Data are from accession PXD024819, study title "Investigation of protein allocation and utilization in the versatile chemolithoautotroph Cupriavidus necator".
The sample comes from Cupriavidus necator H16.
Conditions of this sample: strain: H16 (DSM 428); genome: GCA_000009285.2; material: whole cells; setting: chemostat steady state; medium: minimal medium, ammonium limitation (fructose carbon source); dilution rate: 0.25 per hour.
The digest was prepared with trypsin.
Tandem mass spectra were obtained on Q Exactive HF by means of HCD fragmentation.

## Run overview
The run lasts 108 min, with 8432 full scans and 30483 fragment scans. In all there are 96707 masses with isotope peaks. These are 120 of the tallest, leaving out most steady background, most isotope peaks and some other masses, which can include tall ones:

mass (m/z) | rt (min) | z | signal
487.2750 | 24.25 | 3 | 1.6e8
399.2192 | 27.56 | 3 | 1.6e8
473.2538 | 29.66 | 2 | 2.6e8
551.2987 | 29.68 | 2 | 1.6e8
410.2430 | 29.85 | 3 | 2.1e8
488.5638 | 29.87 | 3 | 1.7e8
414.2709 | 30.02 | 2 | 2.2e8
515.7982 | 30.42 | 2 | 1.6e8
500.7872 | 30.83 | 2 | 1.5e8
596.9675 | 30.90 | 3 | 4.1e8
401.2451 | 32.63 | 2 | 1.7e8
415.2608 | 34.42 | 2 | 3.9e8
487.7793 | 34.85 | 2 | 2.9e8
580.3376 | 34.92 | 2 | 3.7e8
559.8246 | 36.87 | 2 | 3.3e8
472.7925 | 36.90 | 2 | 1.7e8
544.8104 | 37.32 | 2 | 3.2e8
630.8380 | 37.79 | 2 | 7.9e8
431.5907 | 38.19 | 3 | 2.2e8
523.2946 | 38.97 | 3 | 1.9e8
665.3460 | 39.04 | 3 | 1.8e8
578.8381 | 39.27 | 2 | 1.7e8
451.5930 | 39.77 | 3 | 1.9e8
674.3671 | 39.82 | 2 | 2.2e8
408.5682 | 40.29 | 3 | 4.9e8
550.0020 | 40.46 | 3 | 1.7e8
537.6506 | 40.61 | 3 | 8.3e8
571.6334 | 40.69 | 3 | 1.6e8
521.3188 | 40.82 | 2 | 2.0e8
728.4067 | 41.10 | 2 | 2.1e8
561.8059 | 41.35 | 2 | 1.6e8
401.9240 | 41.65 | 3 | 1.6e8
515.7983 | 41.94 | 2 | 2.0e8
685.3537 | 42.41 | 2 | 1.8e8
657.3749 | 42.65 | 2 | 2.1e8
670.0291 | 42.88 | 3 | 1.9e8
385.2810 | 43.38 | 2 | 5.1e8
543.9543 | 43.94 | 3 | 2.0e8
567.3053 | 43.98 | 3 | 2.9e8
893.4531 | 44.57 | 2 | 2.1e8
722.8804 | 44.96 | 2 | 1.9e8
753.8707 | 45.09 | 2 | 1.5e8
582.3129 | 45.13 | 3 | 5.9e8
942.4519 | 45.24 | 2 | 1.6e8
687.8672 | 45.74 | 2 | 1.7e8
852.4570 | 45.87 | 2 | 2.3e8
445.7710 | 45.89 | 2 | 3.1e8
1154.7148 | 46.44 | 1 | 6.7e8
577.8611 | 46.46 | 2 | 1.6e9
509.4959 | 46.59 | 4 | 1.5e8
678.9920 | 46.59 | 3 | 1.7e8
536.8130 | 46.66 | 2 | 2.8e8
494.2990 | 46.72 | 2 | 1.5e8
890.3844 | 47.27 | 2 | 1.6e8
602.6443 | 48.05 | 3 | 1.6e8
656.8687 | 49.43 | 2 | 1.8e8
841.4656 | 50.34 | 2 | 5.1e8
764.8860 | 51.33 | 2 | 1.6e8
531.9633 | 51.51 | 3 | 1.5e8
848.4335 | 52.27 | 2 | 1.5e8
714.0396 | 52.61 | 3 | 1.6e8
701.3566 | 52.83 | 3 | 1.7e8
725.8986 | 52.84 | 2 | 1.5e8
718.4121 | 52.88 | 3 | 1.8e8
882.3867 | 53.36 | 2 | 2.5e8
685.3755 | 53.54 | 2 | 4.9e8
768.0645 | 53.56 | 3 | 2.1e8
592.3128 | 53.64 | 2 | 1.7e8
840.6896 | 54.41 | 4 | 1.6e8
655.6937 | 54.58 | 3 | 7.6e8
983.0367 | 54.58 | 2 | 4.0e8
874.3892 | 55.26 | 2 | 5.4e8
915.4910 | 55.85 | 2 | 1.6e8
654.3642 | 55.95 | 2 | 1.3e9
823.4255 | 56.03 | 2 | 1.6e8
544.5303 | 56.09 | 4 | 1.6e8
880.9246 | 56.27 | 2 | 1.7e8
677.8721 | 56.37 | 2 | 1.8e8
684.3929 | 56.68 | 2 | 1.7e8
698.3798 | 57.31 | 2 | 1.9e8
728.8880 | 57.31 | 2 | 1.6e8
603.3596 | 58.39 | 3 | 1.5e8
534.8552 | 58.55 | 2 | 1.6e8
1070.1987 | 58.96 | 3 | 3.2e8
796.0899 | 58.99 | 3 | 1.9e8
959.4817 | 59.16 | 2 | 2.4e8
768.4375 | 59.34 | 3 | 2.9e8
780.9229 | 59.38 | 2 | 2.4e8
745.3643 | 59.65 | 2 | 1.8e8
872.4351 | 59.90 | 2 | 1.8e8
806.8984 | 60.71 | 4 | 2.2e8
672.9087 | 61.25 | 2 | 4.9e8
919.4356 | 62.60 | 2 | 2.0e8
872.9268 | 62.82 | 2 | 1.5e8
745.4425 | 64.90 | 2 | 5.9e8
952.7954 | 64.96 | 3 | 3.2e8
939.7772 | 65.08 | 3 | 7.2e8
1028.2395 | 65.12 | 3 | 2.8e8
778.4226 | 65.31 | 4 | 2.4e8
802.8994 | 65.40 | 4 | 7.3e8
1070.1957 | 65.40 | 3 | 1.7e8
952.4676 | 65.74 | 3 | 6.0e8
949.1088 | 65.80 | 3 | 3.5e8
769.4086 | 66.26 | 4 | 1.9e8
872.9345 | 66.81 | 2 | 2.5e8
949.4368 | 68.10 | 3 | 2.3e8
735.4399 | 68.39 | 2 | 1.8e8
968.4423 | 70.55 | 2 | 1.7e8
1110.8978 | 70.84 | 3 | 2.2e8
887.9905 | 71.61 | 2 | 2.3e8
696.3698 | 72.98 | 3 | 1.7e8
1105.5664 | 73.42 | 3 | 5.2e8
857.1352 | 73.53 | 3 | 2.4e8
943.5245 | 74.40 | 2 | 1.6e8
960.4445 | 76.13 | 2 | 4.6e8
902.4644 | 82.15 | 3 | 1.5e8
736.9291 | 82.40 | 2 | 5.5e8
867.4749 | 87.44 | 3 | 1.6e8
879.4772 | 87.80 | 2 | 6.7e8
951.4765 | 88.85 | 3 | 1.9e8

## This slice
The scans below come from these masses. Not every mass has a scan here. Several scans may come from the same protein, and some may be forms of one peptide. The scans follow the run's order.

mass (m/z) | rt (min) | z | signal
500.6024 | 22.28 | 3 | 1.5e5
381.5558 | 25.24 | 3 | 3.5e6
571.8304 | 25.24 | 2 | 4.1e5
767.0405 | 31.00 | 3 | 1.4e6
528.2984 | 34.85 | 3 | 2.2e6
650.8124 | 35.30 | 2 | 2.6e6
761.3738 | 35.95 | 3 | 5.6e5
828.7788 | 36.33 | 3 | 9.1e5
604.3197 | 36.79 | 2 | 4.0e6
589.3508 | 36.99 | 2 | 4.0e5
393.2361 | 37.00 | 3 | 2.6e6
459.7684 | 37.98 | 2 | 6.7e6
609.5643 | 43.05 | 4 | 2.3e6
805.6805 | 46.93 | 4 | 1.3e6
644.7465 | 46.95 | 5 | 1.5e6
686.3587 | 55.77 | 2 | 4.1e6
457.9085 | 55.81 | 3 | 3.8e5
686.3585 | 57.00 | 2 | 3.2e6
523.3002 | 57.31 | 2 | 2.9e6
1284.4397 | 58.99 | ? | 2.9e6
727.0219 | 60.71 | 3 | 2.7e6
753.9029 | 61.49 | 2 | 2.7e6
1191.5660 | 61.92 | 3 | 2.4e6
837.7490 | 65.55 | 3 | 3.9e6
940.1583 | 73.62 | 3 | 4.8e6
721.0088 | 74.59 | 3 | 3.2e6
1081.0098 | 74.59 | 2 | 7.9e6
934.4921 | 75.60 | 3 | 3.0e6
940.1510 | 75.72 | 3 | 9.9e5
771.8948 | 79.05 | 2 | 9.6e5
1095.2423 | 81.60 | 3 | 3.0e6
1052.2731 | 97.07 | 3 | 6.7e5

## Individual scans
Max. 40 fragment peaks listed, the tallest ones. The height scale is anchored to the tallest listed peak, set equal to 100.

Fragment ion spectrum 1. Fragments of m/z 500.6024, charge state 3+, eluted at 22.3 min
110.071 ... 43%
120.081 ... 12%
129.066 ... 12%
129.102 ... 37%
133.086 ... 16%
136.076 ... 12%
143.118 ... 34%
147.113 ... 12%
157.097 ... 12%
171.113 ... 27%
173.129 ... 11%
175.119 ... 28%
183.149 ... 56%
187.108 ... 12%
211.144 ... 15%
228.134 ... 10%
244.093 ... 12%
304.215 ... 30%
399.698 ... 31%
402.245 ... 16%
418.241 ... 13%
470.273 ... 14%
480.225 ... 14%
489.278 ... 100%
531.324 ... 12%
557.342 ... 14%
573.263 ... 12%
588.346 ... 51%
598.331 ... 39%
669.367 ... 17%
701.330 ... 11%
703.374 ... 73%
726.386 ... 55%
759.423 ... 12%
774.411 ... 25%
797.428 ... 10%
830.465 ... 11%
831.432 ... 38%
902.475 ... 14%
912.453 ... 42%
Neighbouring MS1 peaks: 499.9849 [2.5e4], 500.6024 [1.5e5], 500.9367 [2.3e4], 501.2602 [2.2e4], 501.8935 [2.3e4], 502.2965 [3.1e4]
Best candidate: ARLEQAGADVSQVR, probability 99%
Protein: CMD domain protein (H16_A1585, Q0KBA4)
Fragment assignments: 175.119: y1, 402.245: y3, 489.278: y4, 588.346: y5, 703.374: y6, 774.411: y7, 831.432: y8, 902.475: y9, 470.273: b4, 598.331: b5, 669.367: b6, 726.386: b7, 797.428: b8, 912.453: b9, 129.066: internal AG, 187.108: internal VS, 228.134: internal QV, 244.093: internal GAD

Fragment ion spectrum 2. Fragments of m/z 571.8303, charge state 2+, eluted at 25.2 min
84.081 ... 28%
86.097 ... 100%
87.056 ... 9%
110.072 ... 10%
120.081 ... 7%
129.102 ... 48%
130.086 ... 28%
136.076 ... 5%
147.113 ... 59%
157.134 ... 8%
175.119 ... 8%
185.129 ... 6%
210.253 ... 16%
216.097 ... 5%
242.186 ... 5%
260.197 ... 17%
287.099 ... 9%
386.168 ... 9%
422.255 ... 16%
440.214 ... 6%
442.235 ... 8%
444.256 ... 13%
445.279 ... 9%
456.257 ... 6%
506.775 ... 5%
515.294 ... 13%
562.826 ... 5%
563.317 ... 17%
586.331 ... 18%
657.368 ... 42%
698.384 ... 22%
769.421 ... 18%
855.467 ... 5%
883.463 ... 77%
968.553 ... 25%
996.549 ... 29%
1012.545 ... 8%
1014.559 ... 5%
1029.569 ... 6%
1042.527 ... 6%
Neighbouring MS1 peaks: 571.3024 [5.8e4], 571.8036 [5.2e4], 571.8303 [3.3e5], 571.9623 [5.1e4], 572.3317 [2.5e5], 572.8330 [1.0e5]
Best candidate: IADRIEANLK, probability 99%
Protein: Acetaldehyde dehydrogenase 2 (acoD, P46368)
Fragment assignments: 147.113: y1, 260.197: y2, 445.279: y4, 422.255: y7^2, 1029.569: y9, 515.294: y9^2, 185.129: b2, 456.257: b4, 698.384: b6, 769.421: b7, 883.463: b8, 442.235: b8^2, 996.549: b9, 129.102: y1-H2O, 130.086: y1-NH3, 242.186: y2-H2O, 1012.545: y9-NH3, 506.775: y9-NH3^2, 157.134: a2, 855.467: a8, 968.553: a9, 562.826: p-H2O^2, 563.317: p-NH3^2, 84.081: K-NH3 immonium, 86.097: L/I immonium, 87.056: N immonium

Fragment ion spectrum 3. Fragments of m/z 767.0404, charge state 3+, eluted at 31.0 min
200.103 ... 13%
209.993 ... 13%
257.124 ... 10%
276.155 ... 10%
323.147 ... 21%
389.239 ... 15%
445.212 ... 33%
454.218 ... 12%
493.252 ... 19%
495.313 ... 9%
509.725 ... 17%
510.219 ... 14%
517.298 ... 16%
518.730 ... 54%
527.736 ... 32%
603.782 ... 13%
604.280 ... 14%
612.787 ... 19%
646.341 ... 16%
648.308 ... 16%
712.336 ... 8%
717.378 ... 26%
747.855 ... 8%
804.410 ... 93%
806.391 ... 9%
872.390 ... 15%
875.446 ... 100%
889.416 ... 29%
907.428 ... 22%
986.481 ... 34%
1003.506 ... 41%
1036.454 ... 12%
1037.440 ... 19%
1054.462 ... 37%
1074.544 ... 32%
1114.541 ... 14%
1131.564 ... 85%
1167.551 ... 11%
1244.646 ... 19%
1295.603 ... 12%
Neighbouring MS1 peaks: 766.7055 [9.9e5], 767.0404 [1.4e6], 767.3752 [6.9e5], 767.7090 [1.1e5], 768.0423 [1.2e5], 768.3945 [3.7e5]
Best candidate: QGHPLDTGTM(+15.99)IGAQASAEQLEK as its M+1 isotope, probability 98%
Protein: Acetaldehyde dehydrogenase 2 (acoD, P46368)
Fragment assignments: 276.155: y2, 389.239: y3, 517.298: y4, 646.341: y5, 717.378: y6, 804.410: y7, 875.446: y8, 1003.506: y9, 1074.544: y10, 1131.564: y11, 1244.646: y12, 323.147: b3, 648.308: b6, 907.428: b9, 454.218: b9^2, 1054.462: b10, 527.736: b10^2, 1167.551: b11, 612.787: b12^2, 1295.603: b13, 712.336: b14^2, 747.855: b15^2, 986.481: y9-NH3, 493.252: y9-H2O^2, 1114.541: y11-NH3, 889.416: b9-H2O, 445.212: b9-H2O^2, 1036.454: b10-H2O, 1037.440: b10-NH3, 518.730: b10-H2O^2, 603.782: b12-H2O^2, 604.280: b12-NH3^2, 200.103: internal AQ, 257.124: internal GAQ

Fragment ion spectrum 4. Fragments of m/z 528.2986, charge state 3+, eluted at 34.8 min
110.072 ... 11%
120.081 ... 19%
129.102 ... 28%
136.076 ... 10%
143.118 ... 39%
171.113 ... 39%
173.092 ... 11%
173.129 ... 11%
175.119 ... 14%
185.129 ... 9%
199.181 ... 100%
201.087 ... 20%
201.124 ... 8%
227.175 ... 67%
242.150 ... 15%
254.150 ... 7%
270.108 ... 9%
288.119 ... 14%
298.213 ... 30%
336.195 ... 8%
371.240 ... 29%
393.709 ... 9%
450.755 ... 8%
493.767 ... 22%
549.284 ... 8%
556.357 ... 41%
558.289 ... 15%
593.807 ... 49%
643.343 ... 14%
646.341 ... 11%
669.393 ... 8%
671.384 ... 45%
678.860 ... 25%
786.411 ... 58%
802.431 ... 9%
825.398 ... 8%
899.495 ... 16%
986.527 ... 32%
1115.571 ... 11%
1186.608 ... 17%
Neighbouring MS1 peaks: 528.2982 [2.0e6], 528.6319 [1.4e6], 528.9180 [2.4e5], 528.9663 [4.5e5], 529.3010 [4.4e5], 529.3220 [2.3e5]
Best candidate: LLAVAESIDN(+0.98)GKPVR, probability 99%
Protein: Acetaldehyde dehydrogenase 2 (acoD, P46368)
Fragment assignments: 175.119: y1, 371.240: y3, 556.357: y5, 671.384: y6, 336.195: y6^2, 786.411: y7, 393.709: y7^2, 899.495: y8, 986.527: y9, 493.767: y9^2, 1115.571: y10, 558.289: y10^2, 1186.608: y11, 593.807: y11^2, 643.343: y12^2, 678.860: y13^2, 227.175: b2, 298.213: b3, 549.284: y10-H2O^2, 199.181: a2, 143.118: internal AV-CO, 171.113: internal AV, 173.092: internal AE-CO, 173.129: internal SI-CO, 185.129: internal LA, 201.087: internal AE, 201.124: internal SI, 242.150: internal AVA, 270.108: internal AES-H2O, 288.119: internal AES

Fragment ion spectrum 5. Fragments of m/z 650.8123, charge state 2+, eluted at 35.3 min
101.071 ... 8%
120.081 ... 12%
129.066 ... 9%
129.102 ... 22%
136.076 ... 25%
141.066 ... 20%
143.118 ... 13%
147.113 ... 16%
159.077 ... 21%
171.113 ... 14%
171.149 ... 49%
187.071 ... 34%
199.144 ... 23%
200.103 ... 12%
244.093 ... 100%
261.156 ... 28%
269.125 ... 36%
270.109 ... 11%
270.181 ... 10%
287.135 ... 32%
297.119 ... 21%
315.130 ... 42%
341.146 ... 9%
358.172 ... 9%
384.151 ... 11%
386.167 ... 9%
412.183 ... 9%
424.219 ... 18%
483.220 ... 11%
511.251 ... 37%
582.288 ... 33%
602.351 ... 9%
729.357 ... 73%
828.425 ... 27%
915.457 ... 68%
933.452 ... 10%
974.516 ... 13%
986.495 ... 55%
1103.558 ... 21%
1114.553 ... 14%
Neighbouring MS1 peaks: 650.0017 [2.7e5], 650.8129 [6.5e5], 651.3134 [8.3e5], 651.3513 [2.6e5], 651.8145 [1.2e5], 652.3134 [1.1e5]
Best candidate: ADGAASVFASYNK, probability 99%
Protein: DUF411 domain-containing protein (H16_A1333, Q0KBZ8)
Fragment assignments: 147.113: y1, 261.156: y2, 424.219: y3, 511.251: y4, 582.288: y5, 729.357: y6, 828.425: y7, 915.457: y8, 986.495: y9, 1114.553: y11, 187.071: b2, 244.093: b3, 315.130: b4, 386.167: b5, 129.102: y1-H2O, 297.119: b4-H2O, 159.077: a2, 287.135: a4, 358.172: a5, 101.071: internal GA-CO, 129.066: internal GA, 200.103: internal GAA, 120.081: F immonium, 136.076: Y immonium

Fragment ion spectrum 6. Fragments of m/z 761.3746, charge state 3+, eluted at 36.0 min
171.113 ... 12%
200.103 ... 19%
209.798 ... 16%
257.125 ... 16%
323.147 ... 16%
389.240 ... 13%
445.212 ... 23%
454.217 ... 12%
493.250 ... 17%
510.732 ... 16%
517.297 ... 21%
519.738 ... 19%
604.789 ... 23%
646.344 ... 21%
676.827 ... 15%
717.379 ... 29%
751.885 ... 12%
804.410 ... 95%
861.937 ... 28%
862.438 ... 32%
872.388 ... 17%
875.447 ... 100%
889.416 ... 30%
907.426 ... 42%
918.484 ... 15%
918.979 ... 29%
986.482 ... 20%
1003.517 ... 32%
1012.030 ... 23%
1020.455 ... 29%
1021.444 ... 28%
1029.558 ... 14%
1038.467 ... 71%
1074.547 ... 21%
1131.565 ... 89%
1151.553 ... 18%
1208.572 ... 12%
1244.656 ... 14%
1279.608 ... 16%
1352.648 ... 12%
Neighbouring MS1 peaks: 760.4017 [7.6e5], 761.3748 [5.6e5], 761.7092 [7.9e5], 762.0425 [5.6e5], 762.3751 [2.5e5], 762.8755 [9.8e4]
Best candidate: QGHPLDTGTMIGAQASAEQLEK, probability 99%
Protein: Acetaldehyde dehydrogenase 2 (acoD, P46368)
Fragment assignments: 389.240: y3, 517.297: y4, 646.344: y5, 717.379: y6, 804.410: y7, 875.447: y8, 1074.547: y10, 1131.565: y11, 1244.656: y12, 323.147: b3, 907.426: b9, 454.217: b9^2, 1038.467: b10, 519.738: b10^2, 1151.553: b11, 1208.572: b12, 604.789: b12^2, 1279.608: b13, 986.482: y9-NH3, 493.250: y9-H2O^2, 889.416: b9-H2O, 445.212: b9-H2O^2, 1020.455: b10-H2O, 1021.444: b10-NH3, 510.732: b10-H2O^2, 171.113: internal IG, 200.103: internal AQ, 257.125: internal GAQ

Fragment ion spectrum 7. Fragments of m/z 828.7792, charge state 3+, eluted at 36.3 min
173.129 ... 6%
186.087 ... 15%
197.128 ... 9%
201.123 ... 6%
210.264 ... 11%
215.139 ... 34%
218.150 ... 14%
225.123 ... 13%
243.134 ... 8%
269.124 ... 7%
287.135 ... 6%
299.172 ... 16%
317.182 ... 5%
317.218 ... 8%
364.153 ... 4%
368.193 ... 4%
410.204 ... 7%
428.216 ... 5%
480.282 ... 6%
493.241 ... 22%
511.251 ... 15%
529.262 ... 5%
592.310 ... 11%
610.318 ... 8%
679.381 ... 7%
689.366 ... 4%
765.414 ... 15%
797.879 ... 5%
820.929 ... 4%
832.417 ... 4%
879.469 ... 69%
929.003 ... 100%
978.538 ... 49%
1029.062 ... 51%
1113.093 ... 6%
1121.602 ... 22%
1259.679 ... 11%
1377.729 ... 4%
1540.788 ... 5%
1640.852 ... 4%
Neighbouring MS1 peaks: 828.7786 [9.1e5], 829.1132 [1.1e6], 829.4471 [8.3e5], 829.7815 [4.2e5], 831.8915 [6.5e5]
Best candidate: ELGQTVVVENRPGAGGQIGAAYVAK, probability 90%
Protein: Probable extra-cytoplasmic solute receptor (H16_B0513, Q0K3W4)
Fragment assignments: 218.150: y2, 317.218: y3, 480.282: y4, 679.381: y7, 1259.679: y14, 765.414: y16^2, 879.469: y18^2, 929.003: y19^2, 978.538: y20^2, 1029.062: y21^2, 1121.602: y23^2, 243.134: b2, 428.216: b4, 529.262: b5, 201.123: y2-NH3, 1640.852: y17-H2O, 820.929: y17-H2O^2, 1113.093: y23-NH3^2, 225.123: b2-H2O, 410.204: b4-H2O, 511.251: b5-H2O, 610.318: b6-H2O, 215.139: a2, 186.087: internal GQ, 269.124: internal GQT-H2O, 287.135: internal GQT, 299.172: internal LGQ

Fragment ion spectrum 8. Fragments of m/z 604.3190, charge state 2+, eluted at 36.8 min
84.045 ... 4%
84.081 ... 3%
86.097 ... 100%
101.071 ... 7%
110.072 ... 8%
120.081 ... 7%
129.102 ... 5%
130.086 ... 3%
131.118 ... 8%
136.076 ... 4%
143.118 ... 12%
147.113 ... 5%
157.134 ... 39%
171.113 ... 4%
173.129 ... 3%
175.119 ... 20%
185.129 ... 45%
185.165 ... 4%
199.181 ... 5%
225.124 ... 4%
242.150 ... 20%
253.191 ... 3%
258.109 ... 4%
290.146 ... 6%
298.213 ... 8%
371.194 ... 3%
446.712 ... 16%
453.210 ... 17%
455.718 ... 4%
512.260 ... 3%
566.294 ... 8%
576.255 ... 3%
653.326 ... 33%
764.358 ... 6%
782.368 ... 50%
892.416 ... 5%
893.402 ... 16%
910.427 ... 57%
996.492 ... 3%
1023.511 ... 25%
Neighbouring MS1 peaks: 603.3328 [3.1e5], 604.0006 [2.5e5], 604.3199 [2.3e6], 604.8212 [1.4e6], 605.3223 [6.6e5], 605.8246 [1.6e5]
Best candidate: ALIQESIYDR, probability 99%
Protein: Acetaldehyde dehydrogenase 2 (acoD, P46368)
Fragment assignments: 175.119: y1, 290.146: y2, 453.210: y3, 566.294: y4, 653.326: y5, 782.368: y6, 910.427: y7, 455.718: y7^2, 1023.511: y8, 512.260: y8^2, 185.129: b2, 298.213: b3, 764.358: y6-H2O, 892.416: y7-H2O, 893.402: y7-NH3, 446.712: y7-H2O^2, 157.134: a2, 242.150: internal IQ, 258.109: internal QE, 371.194: internal IQE, 84.045: E-H2O immonium, 86.097: L/I immonium, 101.071: Q immonium, 136.076: Y immonium

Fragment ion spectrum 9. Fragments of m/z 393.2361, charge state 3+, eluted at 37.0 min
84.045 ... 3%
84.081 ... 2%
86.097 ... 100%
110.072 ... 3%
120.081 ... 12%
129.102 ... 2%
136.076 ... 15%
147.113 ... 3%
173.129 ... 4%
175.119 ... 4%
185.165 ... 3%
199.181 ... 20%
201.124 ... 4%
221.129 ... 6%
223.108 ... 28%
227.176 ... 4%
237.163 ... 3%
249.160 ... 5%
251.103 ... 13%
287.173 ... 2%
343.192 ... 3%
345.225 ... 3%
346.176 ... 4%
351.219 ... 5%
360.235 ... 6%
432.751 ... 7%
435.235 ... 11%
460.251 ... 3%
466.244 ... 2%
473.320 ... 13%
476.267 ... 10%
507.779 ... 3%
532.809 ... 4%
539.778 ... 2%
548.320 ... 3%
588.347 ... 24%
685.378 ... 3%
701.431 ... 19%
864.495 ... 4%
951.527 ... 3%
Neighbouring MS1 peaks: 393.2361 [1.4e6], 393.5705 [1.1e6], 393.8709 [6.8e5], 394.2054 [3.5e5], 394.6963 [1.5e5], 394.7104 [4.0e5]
Best candidate: ILSYIDLGRK, probability 99%
Protein: Acetaldehyde dehydrogenase 2 (acoD, P46368)
Fragment assignments: 147.113: y1, 360.235: y3, 473.320: y4, 237.163: y4^2, 588.347: y5, 701.431: y6, 351.219: y6^2, 864.495: y7, 432.751: y7^2, 951.527: y8, 476.267: y8^2, 532.809: y9^2, 227.176: b2, 129.102: y1-H2O, 199.181: a2, 173.129: internal LS-CO, 201.124: internal LS, 223.108: internal SY-CO, 251.103: internal SY, 84.081: K-NH3 immonium, 86.097: L/I immonium, 136.076: Y immonium

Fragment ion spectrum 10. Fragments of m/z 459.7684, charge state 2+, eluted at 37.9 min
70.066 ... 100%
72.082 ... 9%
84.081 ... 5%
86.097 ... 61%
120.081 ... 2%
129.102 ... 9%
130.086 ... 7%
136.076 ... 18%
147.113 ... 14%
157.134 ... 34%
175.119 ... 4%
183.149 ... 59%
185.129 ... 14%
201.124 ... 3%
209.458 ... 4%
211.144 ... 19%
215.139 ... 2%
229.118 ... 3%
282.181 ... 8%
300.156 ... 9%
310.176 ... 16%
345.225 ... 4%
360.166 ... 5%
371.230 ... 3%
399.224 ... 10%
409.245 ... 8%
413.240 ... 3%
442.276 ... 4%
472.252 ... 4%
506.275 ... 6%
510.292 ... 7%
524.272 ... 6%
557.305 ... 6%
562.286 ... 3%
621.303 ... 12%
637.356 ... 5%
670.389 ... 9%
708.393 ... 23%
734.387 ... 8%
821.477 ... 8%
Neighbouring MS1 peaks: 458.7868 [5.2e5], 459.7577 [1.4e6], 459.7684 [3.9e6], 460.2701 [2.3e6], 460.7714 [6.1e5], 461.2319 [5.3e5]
Best candidate: PLAIDVYK, probability 99%
Protein: DUF411 domain-containing protein (H16_A1333, Q0KBZ8)
Fragment assignments: 147.113: y1, 310.176: y2, 409.245: y3, 524.272: y4, 637.356: y5, 708.393: y6, 821.477: y7, 211.144: b2, 282.181: b3, 510.292: b5, 129.102: y1-H2O, 130.086: y1-NH3, 183.149: a2, 157.134: internal LA-CO, 185.129: internal LA, 201.124: internal ID-CO, 229.118: internal ID, 300.156: internal AID, 399.224: internal AIDV, 413.240: internal LAID, 70.066: P immonium, 72.082: V immonium, 84.081: K-NH3 immonium, 86.097: L/I immonium, 136.076: Y immonium

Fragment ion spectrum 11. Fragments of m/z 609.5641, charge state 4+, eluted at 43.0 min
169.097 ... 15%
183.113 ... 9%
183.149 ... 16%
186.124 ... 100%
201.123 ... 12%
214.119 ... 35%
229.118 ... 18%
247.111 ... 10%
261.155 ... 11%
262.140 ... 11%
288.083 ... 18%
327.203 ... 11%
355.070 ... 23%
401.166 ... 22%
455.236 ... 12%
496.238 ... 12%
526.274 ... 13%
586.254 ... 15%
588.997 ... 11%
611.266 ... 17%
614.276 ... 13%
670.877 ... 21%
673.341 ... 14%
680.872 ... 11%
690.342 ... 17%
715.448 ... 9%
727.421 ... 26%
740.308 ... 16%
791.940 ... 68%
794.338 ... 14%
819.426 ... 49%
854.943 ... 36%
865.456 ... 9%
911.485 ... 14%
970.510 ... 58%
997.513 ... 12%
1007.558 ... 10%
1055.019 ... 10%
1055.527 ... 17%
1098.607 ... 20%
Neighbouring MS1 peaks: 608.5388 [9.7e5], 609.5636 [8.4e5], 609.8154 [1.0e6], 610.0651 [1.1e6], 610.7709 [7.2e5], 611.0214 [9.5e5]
Best candidate: NVLDGDLAGGYYVKPTVFAGHNK, probability 99%
Protein: Acetaldehyde dehydrogenase 2 (acoD, P46368)
Fragment assignments: 261.155: y2, 455.236: y4, 526.274: y5, 673.341: y6, 970.510: y9, 1098.607: y10, 680.872: y12^2, 819.426: y15^2, 854.943: y16^2, 911.485: y17^2, 997.513: y19^2, 1055.019: y20^2, 214.119: b2, 327.203: b3, 614.276: b6, 186.124: a2, 183.113: internal TV-H2O, 201.123: internal TV, 229.118: internal LD, 288.083: internal DGD, 401.166: internal LDGD, 1055.527: y20^2+i

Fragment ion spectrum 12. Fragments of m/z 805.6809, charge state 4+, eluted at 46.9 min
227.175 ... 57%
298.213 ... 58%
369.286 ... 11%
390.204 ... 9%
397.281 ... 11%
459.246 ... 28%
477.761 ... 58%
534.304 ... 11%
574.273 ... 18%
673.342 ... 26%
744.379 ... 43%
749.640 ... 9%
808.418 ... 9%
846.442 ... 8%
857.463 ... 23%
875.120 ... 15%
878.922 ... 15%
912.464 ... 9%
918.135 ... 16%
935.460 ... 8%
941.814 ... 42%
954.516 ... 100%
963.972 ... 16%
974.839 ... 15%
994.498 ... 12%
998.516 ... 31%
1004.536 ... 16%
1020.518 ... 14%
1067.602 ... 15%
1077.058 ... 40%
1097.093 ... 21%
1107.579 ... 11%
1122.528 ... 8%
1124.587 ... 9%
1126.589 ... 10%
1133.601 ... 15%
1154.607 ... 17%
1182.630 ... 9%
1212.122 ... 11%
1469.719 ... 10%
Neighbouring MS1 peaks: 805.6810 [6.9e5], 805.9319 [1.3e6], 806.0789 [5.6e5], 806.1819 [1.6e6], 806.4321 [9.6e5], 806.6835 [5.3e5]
Against scan 4, this peptide measures about 1636.82 Da heavier. The peaks in common include that scan's b2 and b3. Moved by the same mass, divided by the ion's charge: that scan's y6^2 to 1154.607 (y21^2 here), y7^2 to 1212.122 (y22^2 here).
Best candidate: LLAVAESIDN(+0.98)GKPVRETTAADLPLAVDHFR, probability 98%
Protein: Acetaldehyde dehydrogenase 2 (acoD, P46368)
Fragment assignments: 459.246: y3, 574.273: y4, 673.342: y5, 744.379: y6, 857.463: y7, 954.516: y8, 477.761: y8^2, 1067.602: y9, 534.304: y9^2, 1182.630: y10, 1004.536: y18^2, 1097.093: y20^2, 1154.607: y21^2, 1212.122: y22^2, 808.418: y22^3, 875.120: y24^3, 918.135: y25^3, 941.814: y26^3, 974.839: y27^3, 998.516: y28^3, 227.175: b2, 298.213: b3, 397.281: b4, 1077.058: b21^2, 1133.601: b22^2, 1124.587: b22-H2O^2, 369.286: a4

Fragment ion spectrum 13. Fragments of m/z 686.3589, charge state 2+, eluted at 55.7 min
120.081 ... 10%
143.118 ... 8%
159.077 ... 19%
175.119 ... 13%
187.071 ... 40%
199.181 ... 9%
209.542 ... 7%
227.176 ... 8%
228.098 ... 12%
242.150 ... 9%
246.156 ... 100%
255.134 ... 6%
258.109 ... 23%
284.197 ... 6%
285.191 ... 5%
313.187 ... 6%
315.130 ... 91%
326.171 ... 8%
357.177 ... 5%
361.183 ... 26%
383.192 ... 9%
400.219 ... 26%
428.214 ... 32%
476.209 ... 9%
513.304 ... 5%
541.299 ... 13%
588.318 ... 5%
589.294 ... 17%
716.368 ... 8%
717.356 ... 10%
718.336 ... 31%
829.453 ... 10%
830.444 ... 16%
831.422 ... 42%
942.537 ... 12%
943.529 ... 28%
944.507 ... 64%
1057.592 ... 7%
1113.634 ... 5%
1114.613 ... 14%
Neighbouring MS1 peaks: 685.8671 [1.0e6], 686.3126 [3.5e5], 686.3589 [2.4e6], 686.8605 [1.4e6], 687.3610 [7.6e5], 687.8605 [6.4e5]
Best candidate: LQDAILADDIER, probability 99%
Protein: Uncharacterized protein (E6A55_07530, A0AAE6DFP8)
Fragment assignments: 175.119: y1, 718.336: y6, 831.422: y7, 944.507: y8, 242.150: b2, 357.177: b3, 428.214: b4, 541.299: b5, 400.219: y3-NH3, 513.304: a5, 315.130: internal QDA

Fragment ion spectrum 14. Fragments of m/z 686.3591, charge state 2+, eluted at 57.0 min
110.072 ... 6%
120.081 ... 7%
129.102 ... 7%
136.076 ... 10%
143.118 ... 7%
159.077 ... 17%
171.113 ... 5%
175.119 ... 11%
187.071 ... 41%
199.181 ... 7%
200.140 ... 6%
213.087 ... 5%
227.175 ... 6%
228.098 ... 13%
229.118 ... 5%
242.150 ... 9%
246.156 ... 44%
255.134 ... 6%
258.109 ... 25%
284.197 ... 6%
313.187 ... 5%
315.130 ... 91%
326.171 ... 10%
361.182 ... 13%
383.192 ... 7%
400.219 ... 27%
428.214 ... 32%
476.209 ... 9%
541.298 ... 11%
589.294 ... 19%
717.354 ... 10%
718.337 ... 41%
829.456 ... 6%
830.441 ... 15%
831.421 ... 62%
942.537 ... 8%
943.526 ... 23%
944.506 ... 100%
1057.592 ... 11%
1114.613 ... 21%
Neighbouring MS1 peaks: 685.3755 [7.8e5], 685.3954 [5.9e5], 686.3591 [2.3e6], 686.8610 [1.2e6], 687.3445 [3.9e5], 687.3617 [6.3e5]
The same precursor as scan 13. Shared peaks include scan 13's b2, b4, b5, y1, y6, y7 and y8.
Best candidate: LQDAILADDIER, probability 90%
Protein: Uncharacterized protein (E6A55_07530, A0AAE6DFP8)
Fragment assignments: 175.119: y1, 718.337: y6, 831.421: y7, 944.506: y8, 242.150: b2, 428.214: b4, 541.298: b5, 400.219: y3-NH3, 315.130: internal QDA

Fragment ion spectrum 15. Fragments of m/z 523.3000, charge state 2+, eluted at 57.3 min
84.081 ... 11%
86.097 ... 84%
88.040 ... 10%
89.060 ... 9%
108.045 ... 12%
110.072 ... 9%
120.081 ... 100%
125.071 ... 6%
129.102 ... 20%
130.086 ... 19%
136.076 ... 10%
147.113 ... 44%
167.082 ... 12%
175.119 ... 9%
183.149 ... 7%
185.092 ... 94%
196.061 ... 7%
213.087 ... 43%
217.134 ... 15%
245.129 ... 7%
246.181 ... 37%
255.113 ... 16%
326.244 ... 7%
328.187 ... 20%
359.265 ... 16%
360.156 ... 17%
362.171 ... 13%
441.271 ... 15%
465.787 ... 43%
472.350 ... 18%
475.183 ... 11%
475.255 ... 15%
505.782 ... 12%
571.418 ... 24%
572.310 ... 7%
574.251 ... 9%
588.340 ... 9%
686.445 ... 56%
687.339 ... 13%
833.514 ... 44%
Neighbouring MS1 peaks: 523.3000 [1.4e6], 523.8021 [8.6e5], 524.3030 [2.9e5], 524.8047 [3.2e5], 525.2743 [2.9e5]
Best candidate: DPFDVLIVK, probability 90%; else DPFDVLLVK, probability 10%
Leucine and isoleucine cannot be told apart here.
Protein: DUF411 domain-containing protein (H16_A1333, Q0KBZ8)
Fragment assignments (best match): 147.113: y1, 246.181: y2, 359.265: y3, 472.350: y4, 571.418: y5, 686.445: y6, 833.514: y7, 465.787: y8^2, 213.087: b2, 360.156: b3, 475.183: b4, 574.251: b5, 687.339: b6, 129.102: y1-H2O, 130.086: y1-NH3, 88.040: a1, 185.092: a2, 217.134: internal PF-CO, 245.129: internal PF, 326.244: internal VLI, 328.187: internal DVL, 362.171: internal FDV, 441.271: internal DVLI, 475.255: internal FDVL, 572.310: internal PFDVL, 84.081: K-NH3 immonium, 86.097: L/I immonium, 120.081: F immonium

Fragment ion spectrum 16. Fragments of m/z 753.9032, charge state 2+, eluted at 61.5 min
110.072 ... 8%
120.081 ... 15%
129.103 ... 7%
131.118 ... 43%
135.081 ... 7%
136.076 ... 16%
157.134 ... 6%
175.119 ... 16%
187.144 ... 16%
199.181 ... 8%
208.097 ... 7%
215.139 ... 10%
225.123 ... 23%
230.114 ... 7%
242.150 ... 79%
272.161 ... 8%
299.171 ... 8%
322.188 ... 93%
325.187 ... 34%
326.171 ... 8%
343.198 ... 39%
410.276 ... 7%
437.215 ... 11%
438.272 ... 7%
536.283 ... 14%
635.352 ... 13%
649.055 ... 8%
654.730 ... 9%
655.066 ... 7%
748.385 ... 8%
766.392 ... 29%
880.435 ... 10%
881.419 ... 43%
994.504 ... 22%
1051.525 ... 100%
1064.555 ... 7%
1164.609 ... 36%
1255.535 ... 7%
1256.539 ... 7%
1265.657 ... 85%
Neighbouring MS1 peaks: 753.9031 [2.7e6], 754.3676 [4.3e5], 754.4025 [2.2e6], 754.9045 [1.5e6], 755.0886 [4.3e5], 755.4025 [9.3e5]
Best candidate: LQTLGLDMVVDFR, probability 99%
Protein: Putative tyrosine-protein phosphatase H16_A0669 (H16_A0669, P40289)
Fragment assignments: 175.119: y1, 322.188: y2, 437.215: y3, 536.283: y4, 635.352: y5, 766.392: y6, 881.419: y7, 994.504: y8, 1051.525: y9, 1164.609: y10, 1265.657: y11, 242.150: b2, 343.198: b3, 748.385: y6-H2O, 225.123: b2-NH3, 325.187: b3-H2O, 326.171: b3-NH3, 438.272: b4-H2O, 187.144: internal TL-CO, 215.139: internal TL, 230.114: internal QT, 272.161: internal TLG, 120.081: F immonium

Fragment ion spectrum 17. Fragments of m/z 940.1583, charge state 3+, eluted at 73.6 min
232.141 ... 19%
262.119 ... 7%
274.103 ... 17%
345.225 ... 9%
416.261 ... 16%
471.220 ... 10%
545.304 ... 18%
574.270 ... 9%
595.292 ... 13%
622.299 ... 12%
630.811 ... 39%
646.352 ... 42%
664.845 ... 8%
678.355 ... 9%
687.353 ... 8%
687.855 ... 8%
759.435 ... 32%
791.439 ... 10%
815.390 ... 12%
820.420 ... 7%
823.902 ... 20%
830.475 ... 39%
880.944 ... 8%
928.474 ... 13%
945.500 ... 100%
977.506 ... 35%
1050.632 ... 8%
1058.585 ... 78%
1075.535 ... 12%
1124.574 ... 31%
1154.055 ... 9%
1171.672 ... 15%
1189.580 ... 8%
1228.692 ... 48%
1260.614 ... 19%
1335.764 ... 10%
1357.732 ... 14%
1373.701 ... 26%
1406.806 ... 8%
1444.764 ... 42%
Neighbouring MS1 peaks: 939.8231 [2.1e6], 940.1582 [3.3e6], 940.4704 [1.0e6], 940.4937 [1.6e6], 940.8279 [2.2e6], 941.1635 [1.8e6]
Best candidate: LTM(+15.99)NRPQAFNALSEGLLDALTEALGR as its M+1 isotope, probability 99%
Protein: Enoyl-CoA hydratase domain-containing protein 3, mitochondrial (H16_A0810, Q0KDG4)
Fragment assignments: 232.141: y2, 345.225: y3, 416.261: y4, 545.304: y5, 646.352: y6, 759.435: y7, 830.475: y8, 945.500: y9, 1058.585: y10, 1171.672: y11, 1228.692: y12, 1357.732: y13, 1444.764: y14, 928.474: b8, 1075.535: b9, 1189.580: b10, 595.292: b10^2, 1260.614: b11, 630.811: b11^2, 1373.701: b12, 687.353: b12^2, 823.902: b15^2, 622.299: b11-NH3^2, 678.355: b12-H2O^2, 815.390: b15-NH3^2, 262.119: internal FN, 274.103: internal SEG, 687.855: b12^2+i

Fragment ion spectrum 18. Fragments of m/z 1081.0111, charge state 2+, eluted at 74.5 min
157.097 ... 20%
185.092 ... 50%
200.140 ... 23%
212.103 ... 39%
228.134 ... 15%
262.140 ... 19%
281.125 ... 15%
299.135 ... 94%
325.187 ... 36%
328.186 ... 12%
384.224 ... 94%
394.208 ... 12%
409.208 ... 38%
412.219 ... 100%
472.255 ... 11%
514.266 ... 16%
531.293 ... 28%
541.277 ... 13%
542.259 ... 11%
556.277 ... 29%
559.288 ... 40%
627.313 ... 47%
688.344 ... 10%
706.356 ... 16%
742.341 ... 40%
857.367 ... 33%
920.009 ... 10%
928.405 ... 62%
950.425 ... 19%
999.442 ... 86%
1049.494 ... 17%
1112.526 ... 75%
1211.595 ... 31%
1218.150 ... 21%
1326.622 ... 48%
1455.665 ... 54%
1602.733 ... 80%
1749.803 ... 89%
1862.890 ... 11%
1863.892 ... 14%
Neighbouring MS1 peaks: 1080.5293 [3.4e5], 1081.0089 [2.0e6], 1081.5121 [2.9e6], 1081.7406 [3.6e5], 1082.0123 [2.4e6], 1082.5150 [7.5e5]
Best candidate: SPNIFFEDVLAADDAFFDK, probability 99%
Protein: Acetaldehyde dehydrogenase 2 (acoD, P46368)
Fragment assignments: 262.140: y2, 409.208: y3, 556.277: y4, 627.313: y5, 742.341: y6, 857.367: y7, 928.405: y8, 999.442: y9, 1112.526: y10, 1211.595: y11, 1326.622: y12, 1455.665: y13, 1602.733: y14, 1749.803: y15, 1862.890: y16, 185.092: b2, 299.135: b3, 412.219: b4, 559.288: b5, 706.356: b6, 950.425: b8, 1049.494: b9, 281.125: b3-H2O, 394.208: b4-H2O, 541.277: b5-H2O, 542.259: b5-NH3, 688.344: b6-H2O, 157.097: a2, 384.224: a4, 531.293: a5, 200.140: internal NI-CO, 212.103: internal PN, 228.134: internal NI, 325.187: internal PNI, 328.186: internal DVL, 472.255: internal PNIF, 1863.892: y16+i

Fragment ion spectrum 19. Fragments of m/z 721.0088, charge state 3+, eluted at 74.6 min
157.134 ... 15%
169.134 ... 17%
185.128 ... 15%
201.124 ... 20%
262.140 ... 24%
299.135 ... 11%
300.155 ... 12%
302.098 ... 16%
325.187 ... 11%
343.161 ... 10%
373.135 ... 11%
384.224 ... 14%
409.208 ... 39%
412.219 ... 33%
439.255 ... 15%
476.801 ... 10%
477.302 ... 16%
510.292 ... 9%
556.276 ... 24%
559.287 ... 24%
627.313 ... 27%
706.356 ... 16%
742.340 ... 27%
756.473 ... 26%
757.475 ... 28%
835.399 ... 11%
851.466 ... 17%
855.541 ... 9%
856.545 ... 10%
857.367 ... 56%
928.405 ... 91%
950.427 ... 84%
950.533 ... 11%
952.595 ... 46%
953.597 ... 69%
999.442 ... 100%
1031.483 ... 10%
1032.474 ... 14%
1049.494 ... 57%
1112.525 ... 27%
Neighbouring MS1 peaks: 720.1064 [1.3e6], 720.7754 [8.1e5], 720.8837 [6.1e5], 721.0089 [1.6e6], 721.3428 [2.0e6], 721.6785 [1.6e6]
Same neutral mass as scan 18, in a different charge state and at about the same time. Recurring here: that scan's y3, y4, y5, y6, y7, y8, y9 and y10.
Best candidate: SPNIFFEDVLAADDAFFDK, probability 99%
Protein: Acetaldehyde dehydrogenase 2 (acoD, P46368)
Fragment assignments: 262.140: y2, 409.208: y3, 556.276: y4, 627.313: y5, 742.340: y6, 857.367: y7, 928.405: y8, 999.442: y9, 1112.525: y10, 299.135: b3, 412.219: b4, 559.287: b5, 706.356: b6, 835.399: b7, 950.427: b8, 1049.494: b9, 1031.483: b9-H2O, 1032.474: b9-NH3, 384.224: a4, 302.098: internal ADD, 325.187: internal PNI, 373.135: internal AADD
Apparently also in the isolation window: LADVVVAPLLDVPVGGALLAVR (3+), giving 185.128: b2, 300.155: b3, 756.473: y8, 855.541: y9, 952.595: y10

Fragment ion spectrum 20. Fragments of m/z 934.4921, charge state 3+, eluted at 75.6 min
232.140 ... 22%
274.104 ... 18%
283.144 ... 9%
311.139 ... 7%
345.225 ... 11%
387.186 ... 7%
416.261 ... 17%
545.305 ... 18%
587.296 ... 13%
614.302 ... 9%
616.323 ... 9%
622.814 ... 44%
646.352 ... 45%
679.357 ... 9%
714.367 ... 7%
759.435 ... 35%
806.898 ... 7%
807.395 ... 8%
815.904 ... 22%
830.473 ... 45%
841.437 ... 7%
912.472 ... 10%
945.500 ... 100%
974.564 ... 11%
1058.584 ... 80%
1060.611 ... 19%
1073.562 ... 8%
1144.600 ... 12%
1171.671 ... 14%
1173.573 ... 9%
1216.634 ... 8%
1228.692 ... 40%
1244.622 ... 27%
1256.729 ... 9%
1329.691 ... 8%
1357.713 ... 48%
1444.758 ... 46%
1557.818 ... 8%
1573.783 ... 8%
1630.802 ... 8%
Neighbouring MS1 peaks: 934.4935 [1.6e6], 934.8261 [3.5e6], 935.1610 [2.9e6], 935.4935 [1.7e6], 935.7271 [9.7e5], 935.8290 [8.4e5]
Best candidate: LTMNRPQAFNALSEGLLDALTEALGR, probability 99%
Protein: Enoyl-CoA hydratase domain-containing protein 3, mitochondrial (H16_A0810, Q0KDG4)
Fragment assignments: 232.140: y2, 345.225: y3, 416.261: y4, 545.305: y5, 646.352: y6, 759.435: y7, 830.473: y8, 945.500: y9, 1058.584: y10, 1171.671: y11, 1228.692: y12, 616.323: b5, 841.437: b7, 912.472: b8, 587.296: b10^2, 1244.622: b11, 622.814: b11^2, 1357.713: b12, 679.357: b12^2, 1573.783: b14, 1630.802: b15, 815.904: b15^2, 614.302: b11-NH3^2, 806.898: b15-H2O^2, 807.395: b15-NH3^2, 1216.634: a11, 274.104: internal SEG, 387.186: internal LSEG

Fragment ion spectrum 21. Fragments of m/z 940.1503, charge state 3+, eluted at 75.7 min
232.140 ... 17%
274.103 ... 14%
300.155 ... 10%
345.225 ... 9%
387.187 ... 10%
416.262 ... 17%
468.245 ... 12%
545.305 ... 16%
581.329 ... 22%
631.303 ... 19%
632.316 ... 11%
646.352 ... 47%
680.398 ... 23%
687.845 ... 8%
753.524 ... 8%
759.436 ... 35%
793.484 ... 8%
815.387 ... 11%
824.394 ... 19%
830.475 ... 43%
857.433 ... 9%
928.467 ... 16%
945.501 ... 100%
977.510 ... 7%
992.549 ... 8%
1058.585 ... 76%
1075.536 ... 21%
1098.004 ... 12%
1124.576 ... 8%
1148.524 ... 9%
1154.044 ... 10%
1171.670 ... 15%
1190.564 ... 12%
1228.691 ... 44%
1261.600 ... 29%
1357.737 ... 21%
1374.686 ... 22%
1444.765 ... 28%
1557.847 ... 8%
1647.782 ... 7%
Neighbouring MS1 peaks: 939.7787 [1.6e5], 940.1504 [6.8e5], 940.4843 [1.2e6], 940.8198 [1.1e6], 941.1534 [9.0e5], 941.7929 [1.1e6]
Against scan 20, the neutral mass is about 16.97 Da heavier. The peaks in common include scan 20's y5, y6, y7, y8, y9, y10, y11 and y12. Moved by the same mass, divided by the ion's charge: scan 20's b11 to 1261.600, b11^2 to 631.303, b12 to 1374.686, b12^2 to 687.845, b15 to 1647.782.
Best candidate: LTM(+15.99)NRPQAFN(+0.98)ALSEGLLDALTEALGR, probability 99%
Protein: Enoyl-CoA hydratase domain-containing protein 3, mitochondrial (H16_A0810, Q0KDG4)
Fragment assignments: 232.140: y2, 345.225: y3, 416.262: y4, 545.305: y5, 646.352: y6, 759.436: y7, 830.475: y8, 945.501: y9, 1058.585: y10, 1171.670: y11, 1228.691: y12, 1357.737: y13, 1444.765: y14, 1557.847: y15, 632.316: b5, 857.433: b7, 928.467: b8, 1075.536: b9, 1190.564: b10, 1261.600: b11, 631.303: b11^2, 1374.686: b12, 687.845: b12^2, 1647.782: b15, 824.394: b15^2, 815.387: b15-H2O^2, 274.103: internal SEG, 300.155: internal N(+0.98)AL, 387.187: internal N(+0.98)ALS

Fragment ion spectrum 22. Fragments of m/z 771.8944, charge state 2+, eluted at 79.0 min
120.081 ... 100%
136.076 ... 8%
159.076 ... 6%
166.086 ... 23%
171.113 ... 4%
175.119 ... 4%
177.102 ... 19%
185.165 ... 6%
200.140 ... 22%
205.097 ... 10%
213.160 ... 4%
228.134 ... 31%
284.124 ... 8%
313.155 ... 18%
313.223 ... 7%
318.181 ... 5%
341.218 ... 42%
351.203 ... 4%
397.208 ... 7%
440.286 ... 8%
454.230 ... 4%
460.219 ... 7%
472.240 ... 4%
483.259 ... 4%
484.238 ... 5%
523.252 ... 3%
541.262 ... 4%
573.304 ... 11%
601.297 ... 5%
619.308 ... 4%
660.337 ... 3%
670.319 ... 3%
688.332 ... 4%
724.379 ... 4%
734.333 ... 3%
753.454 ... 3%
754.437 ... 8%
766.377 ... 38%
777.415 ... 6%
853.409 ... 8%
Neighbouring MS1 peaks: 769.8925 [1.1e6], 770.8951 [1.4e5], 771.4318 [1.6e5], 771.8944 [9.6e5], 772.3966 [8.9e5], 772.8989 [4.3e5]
Best candidate: NLLVSYSPN(+0.98)ALGFF, probability 95%
Protein: Acetaldehyde dehydrogenase 2 (acoD, P46368)
Fragment assignments: 166.086: y1, 313.155: y2, 483.259: y4, 766.377: y7, 853.409: y8, 228.134: b2, 341.218: b3, 440.286: b4, 777.415: b7, 200.140: a2, 313.223: a3, 171.113: internal LG, 177.102: internal GF-CO, 185.165: internal LV-CO, 205.097: internal GF, 213.160: internal LV, 284.124: internal PN(+0.98)A, 318.181: internal LGF, 397.208: internal PN(+0.98)AL, 454.230: internal PN(+0.98)ALG, 601.297: internal PN(+0.98)ALGF, 120.081: F immonium, 136.076: Y immonium

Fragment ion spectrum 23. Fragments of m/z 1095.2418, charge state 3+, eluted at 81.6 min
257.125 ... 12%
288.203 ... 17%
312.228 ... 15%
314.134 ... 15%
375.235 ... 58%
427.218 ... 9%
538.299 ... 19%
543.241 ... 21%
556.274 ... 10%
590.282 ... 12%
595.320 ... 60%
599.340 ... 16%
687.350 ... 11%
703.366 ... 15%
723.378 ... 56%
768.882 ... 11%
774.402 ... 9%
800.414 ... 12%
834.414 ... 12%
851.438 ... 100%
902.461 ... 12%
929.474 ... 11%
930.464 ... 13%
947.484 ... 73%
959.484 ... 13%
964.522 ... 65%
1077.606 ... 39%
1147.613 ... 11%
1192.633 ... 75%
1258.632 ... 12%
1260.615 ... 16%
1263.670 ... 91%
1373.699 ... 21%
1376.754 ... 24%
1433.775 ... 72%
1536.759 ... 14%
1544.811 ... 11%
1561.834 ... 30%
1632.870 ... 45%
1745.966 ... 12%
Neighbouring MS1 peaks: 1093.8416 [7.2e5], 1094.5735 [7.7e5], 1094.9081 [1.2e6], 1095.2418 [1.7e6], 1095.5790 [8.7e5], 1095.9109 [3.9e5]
Best candidate: VIVSEASNFPTDLYIAQGLADLLQQGYSLR as its M+2 isotope, probability 99%
Protein: Kynureninase (kynU, Q0K7X8)
Fragment assignments: 288.203: y2, 375.235: y3, 538.299: y4, 595.320: y5, 723.378: y6, 851.438: y7, 964.522: y8, 1077.606: y9, 1192.633: y10, 1263.670: y11, 1376.754: y12, 1433.775: y13, 1561.834: y14, 1632.870: y15, 1745.966: y16, 312.228: b3, 599.340: b6, 800.414: b8, 947.484: b9, 1260.615: b12, 1373.699: b13, 1536.759: b14, 834.414: y7-NH3, 1544.811: y14-NH3, 929.474: b9-H2O, 930.464: b9-NH3, 257.125: internal QQ, 314.134: internal PTD, 427.218: internal PTDL, 590.282: internal PTDLY, 703.366: internal PTDLYI

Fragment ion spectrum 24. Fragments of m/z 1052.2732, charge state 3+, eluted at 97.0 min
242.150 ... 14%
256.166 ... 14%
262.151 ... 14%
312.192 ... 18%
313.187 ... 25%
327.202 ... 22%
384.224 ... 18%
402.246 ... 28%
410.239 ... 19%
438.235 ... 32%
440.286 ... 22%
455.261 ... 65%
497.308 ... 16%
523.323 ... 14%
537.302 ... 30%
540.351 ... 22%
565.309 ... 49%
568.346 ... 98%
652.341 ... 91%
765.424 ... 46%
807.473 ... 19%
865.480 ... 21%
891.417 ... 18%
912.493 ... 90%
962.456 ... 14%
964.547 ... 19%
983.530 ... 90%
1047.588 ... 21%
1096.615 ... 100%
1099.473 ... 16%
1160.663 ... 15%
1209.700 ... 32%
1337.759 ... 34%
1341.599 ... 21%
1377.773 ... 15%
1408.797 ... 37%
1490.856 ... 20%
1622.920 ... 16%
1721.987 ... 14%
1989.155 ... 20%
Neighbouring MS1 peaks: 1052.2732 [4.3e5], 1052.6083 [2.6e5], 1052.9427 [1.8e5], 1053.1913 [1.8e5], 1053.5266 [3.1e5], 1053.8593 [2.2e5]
Best candidate: AALQALPAAGLSTPAVVTLAQLIAFLSYQVR as its M+1 isotope, probability 99%
Protein: CMD domain protein (H16_A1585, Q0KBA4)
Fragment assignments: 402.246: y3, 565.309: y4, 652.341: y5, 765.424: y6, 912.493: y7, 983.530: y8, 1096.615: y9, 1209.700: y10, 1337.759: y11, 1408.797: y12, 1622.920: y14, 1721.987: y15, 1989.155: y18, 256.166: b3, 384.224: b4, 455.261: b5, 568.346: b6, 807.473: b9, 438.235: b5-NH3, 1047.588: b12-NH3, 540.351: a6, 242.150: internal LQ, 313.187: internal ALQ, 410.239: internal QALP

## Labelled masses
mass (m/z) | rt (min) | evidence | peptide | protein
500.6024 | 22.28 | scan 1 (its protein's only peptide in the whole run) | ARLEQAGADVSQVR | CMD domain protein (Q0KBA4) (rests on one peptide)
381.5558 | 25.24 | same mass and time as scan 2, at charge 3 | IADRIEANLK | acoD
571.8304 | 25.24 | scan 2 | IADRIEANLK | acoD
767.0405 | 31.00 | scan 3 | QGHPLDTGTM(+15.99)IGAQASAEQLEK as its M+1 isotope | acoD
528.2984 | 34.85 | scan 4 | LLAVAESIDN(+0.98)GKPVR | acoD
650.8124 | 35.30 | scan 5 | ADGAASVFASYNK | DUF411 domain-containing protein (Q0KBZ8)
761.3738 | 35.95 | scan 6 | QGHPLDTGTMIGAQASAEQLEK | acoD
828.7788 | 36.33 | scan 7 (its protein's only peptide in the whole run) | ELGQTVVVENRPGAGGQIGAAYVAK | Probable extra-cytoplasmic solute receptor (Q0K3W4) (rests on one peptide)
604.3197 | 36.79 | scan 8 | ALIQESIYDR | acoD
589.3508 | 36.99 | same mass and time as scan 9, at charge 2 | ILSYIDLGRK | acoD
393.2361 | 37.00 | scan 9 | ILSYIDLGRK | acoD
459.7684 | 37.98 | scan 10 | PLAIDVYK | DUF411 domain-containing protein (Q0KBZ8)
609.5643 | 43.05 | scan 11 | NVLDGDLAGGYYVKPTVFAGHNK | acoD
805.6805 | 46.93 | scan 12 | LLAVAESIDN(+0.98)GKPVRETTAADLPLAVDHFR | acoD
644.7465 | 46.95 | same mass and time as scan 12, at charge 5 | LLAVAESIDN(+0.98)GKPVRETTAADLPLAVDHFR | acoD
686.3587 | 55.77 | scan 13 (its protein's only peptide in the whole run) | LQDAILADDIER | Uncharacterized protein (A0AAE6DFP8) (rests on one peptide)
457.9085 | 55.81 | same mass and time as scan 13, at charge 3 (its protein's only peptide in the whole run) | LQDAILADDIER | Uncharacterized protein (A0AAE6DFP8) (rests on one peptide)
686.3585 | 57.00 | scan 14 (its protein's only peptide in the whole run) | LQDAILADDIER | Uncharacterized protein (A0AAE6DFP8) (rests on one peptide)
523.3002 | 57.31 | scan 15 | DPFDVLIVK | DUF411 domain-containing protein (Q0KBZ8)
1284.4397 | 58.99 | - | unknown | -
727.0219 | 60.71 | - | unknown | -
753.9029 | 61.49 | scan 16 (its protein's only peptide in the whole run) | LQTLGLDMVVDFR | H16_A0669 (rests on one peptide)
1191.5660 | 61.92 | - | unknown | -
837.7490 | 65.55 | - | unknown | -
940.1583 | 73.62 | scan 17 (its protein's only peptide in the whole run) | LTM(+15.99)NRPQAFNALSEGLLDALTEALGR as its M+1 isotope | Enoyl-CoA hydratase domain-containing protein 3, mitochondrial (Q0KDG4) (rests on one peptide)
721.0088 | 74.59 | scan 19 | SPNIFFEDVLAADDAFFDK | acoD
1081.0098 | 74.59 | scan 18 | SPNIFFEDVLAADDAFFDK | acoD
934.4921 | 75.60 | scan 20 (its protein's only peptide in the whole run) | LTMNRPQAFNALSEGLLDALTEALGR | Enoyl-CoA hydratase domain-containing protein 3, mitochondrial (Q0KDG4) (rests on one peptide)
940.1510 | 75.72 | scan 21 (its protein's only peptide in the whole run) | LTM(+15.99)NRPQAFN(+0.98)ALSEGLLDALTEALGR | Enoyl-CoA hydratase domain-containing protein 3, mitochondrial (Q0KDG4) (rests on one peptide)
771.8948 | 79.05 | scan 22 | NLLVSYSPN(+0.98)ALGFF | acoD
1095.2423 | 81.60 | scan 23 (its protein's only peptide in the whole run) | VIVSEASNFPTDLYIAQGLADLLQQGYSLR as its M+2 isotope | kynU (rests on one peptide)
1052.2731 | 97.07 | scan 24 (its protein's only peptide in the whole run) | AALQALPAAGLSTPAVVTLAQLIAFLSYQVR as its M+1 isotope | CMD domain protein (Q0KBA4) (rests on one peptide)

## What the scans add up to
- Scans 1 and 24: 2 peptides of CMD domain protein (H16_A1585, Q0KBA4). These scans cover residues 80-93 and 128-158 of its 178 residues.
- Scans 2, 3, 4, 6, 8, 9, 11, 12, 18, 19 and 22: 9 peptides of Acetaldehyde dehydrogenase 2 (acoD, P46368). These scans cover residues 87-126, 267-285, 307-316, 330-361, 373-395 and 493-506 of its 506 residues.
- Scans 5, 10 and 15: 3 peptides of DUF411 domain-containing protein (H16_A1333, Q0KBZ8). These scans cover residues 33-40 and 136-157 of its 160 residues.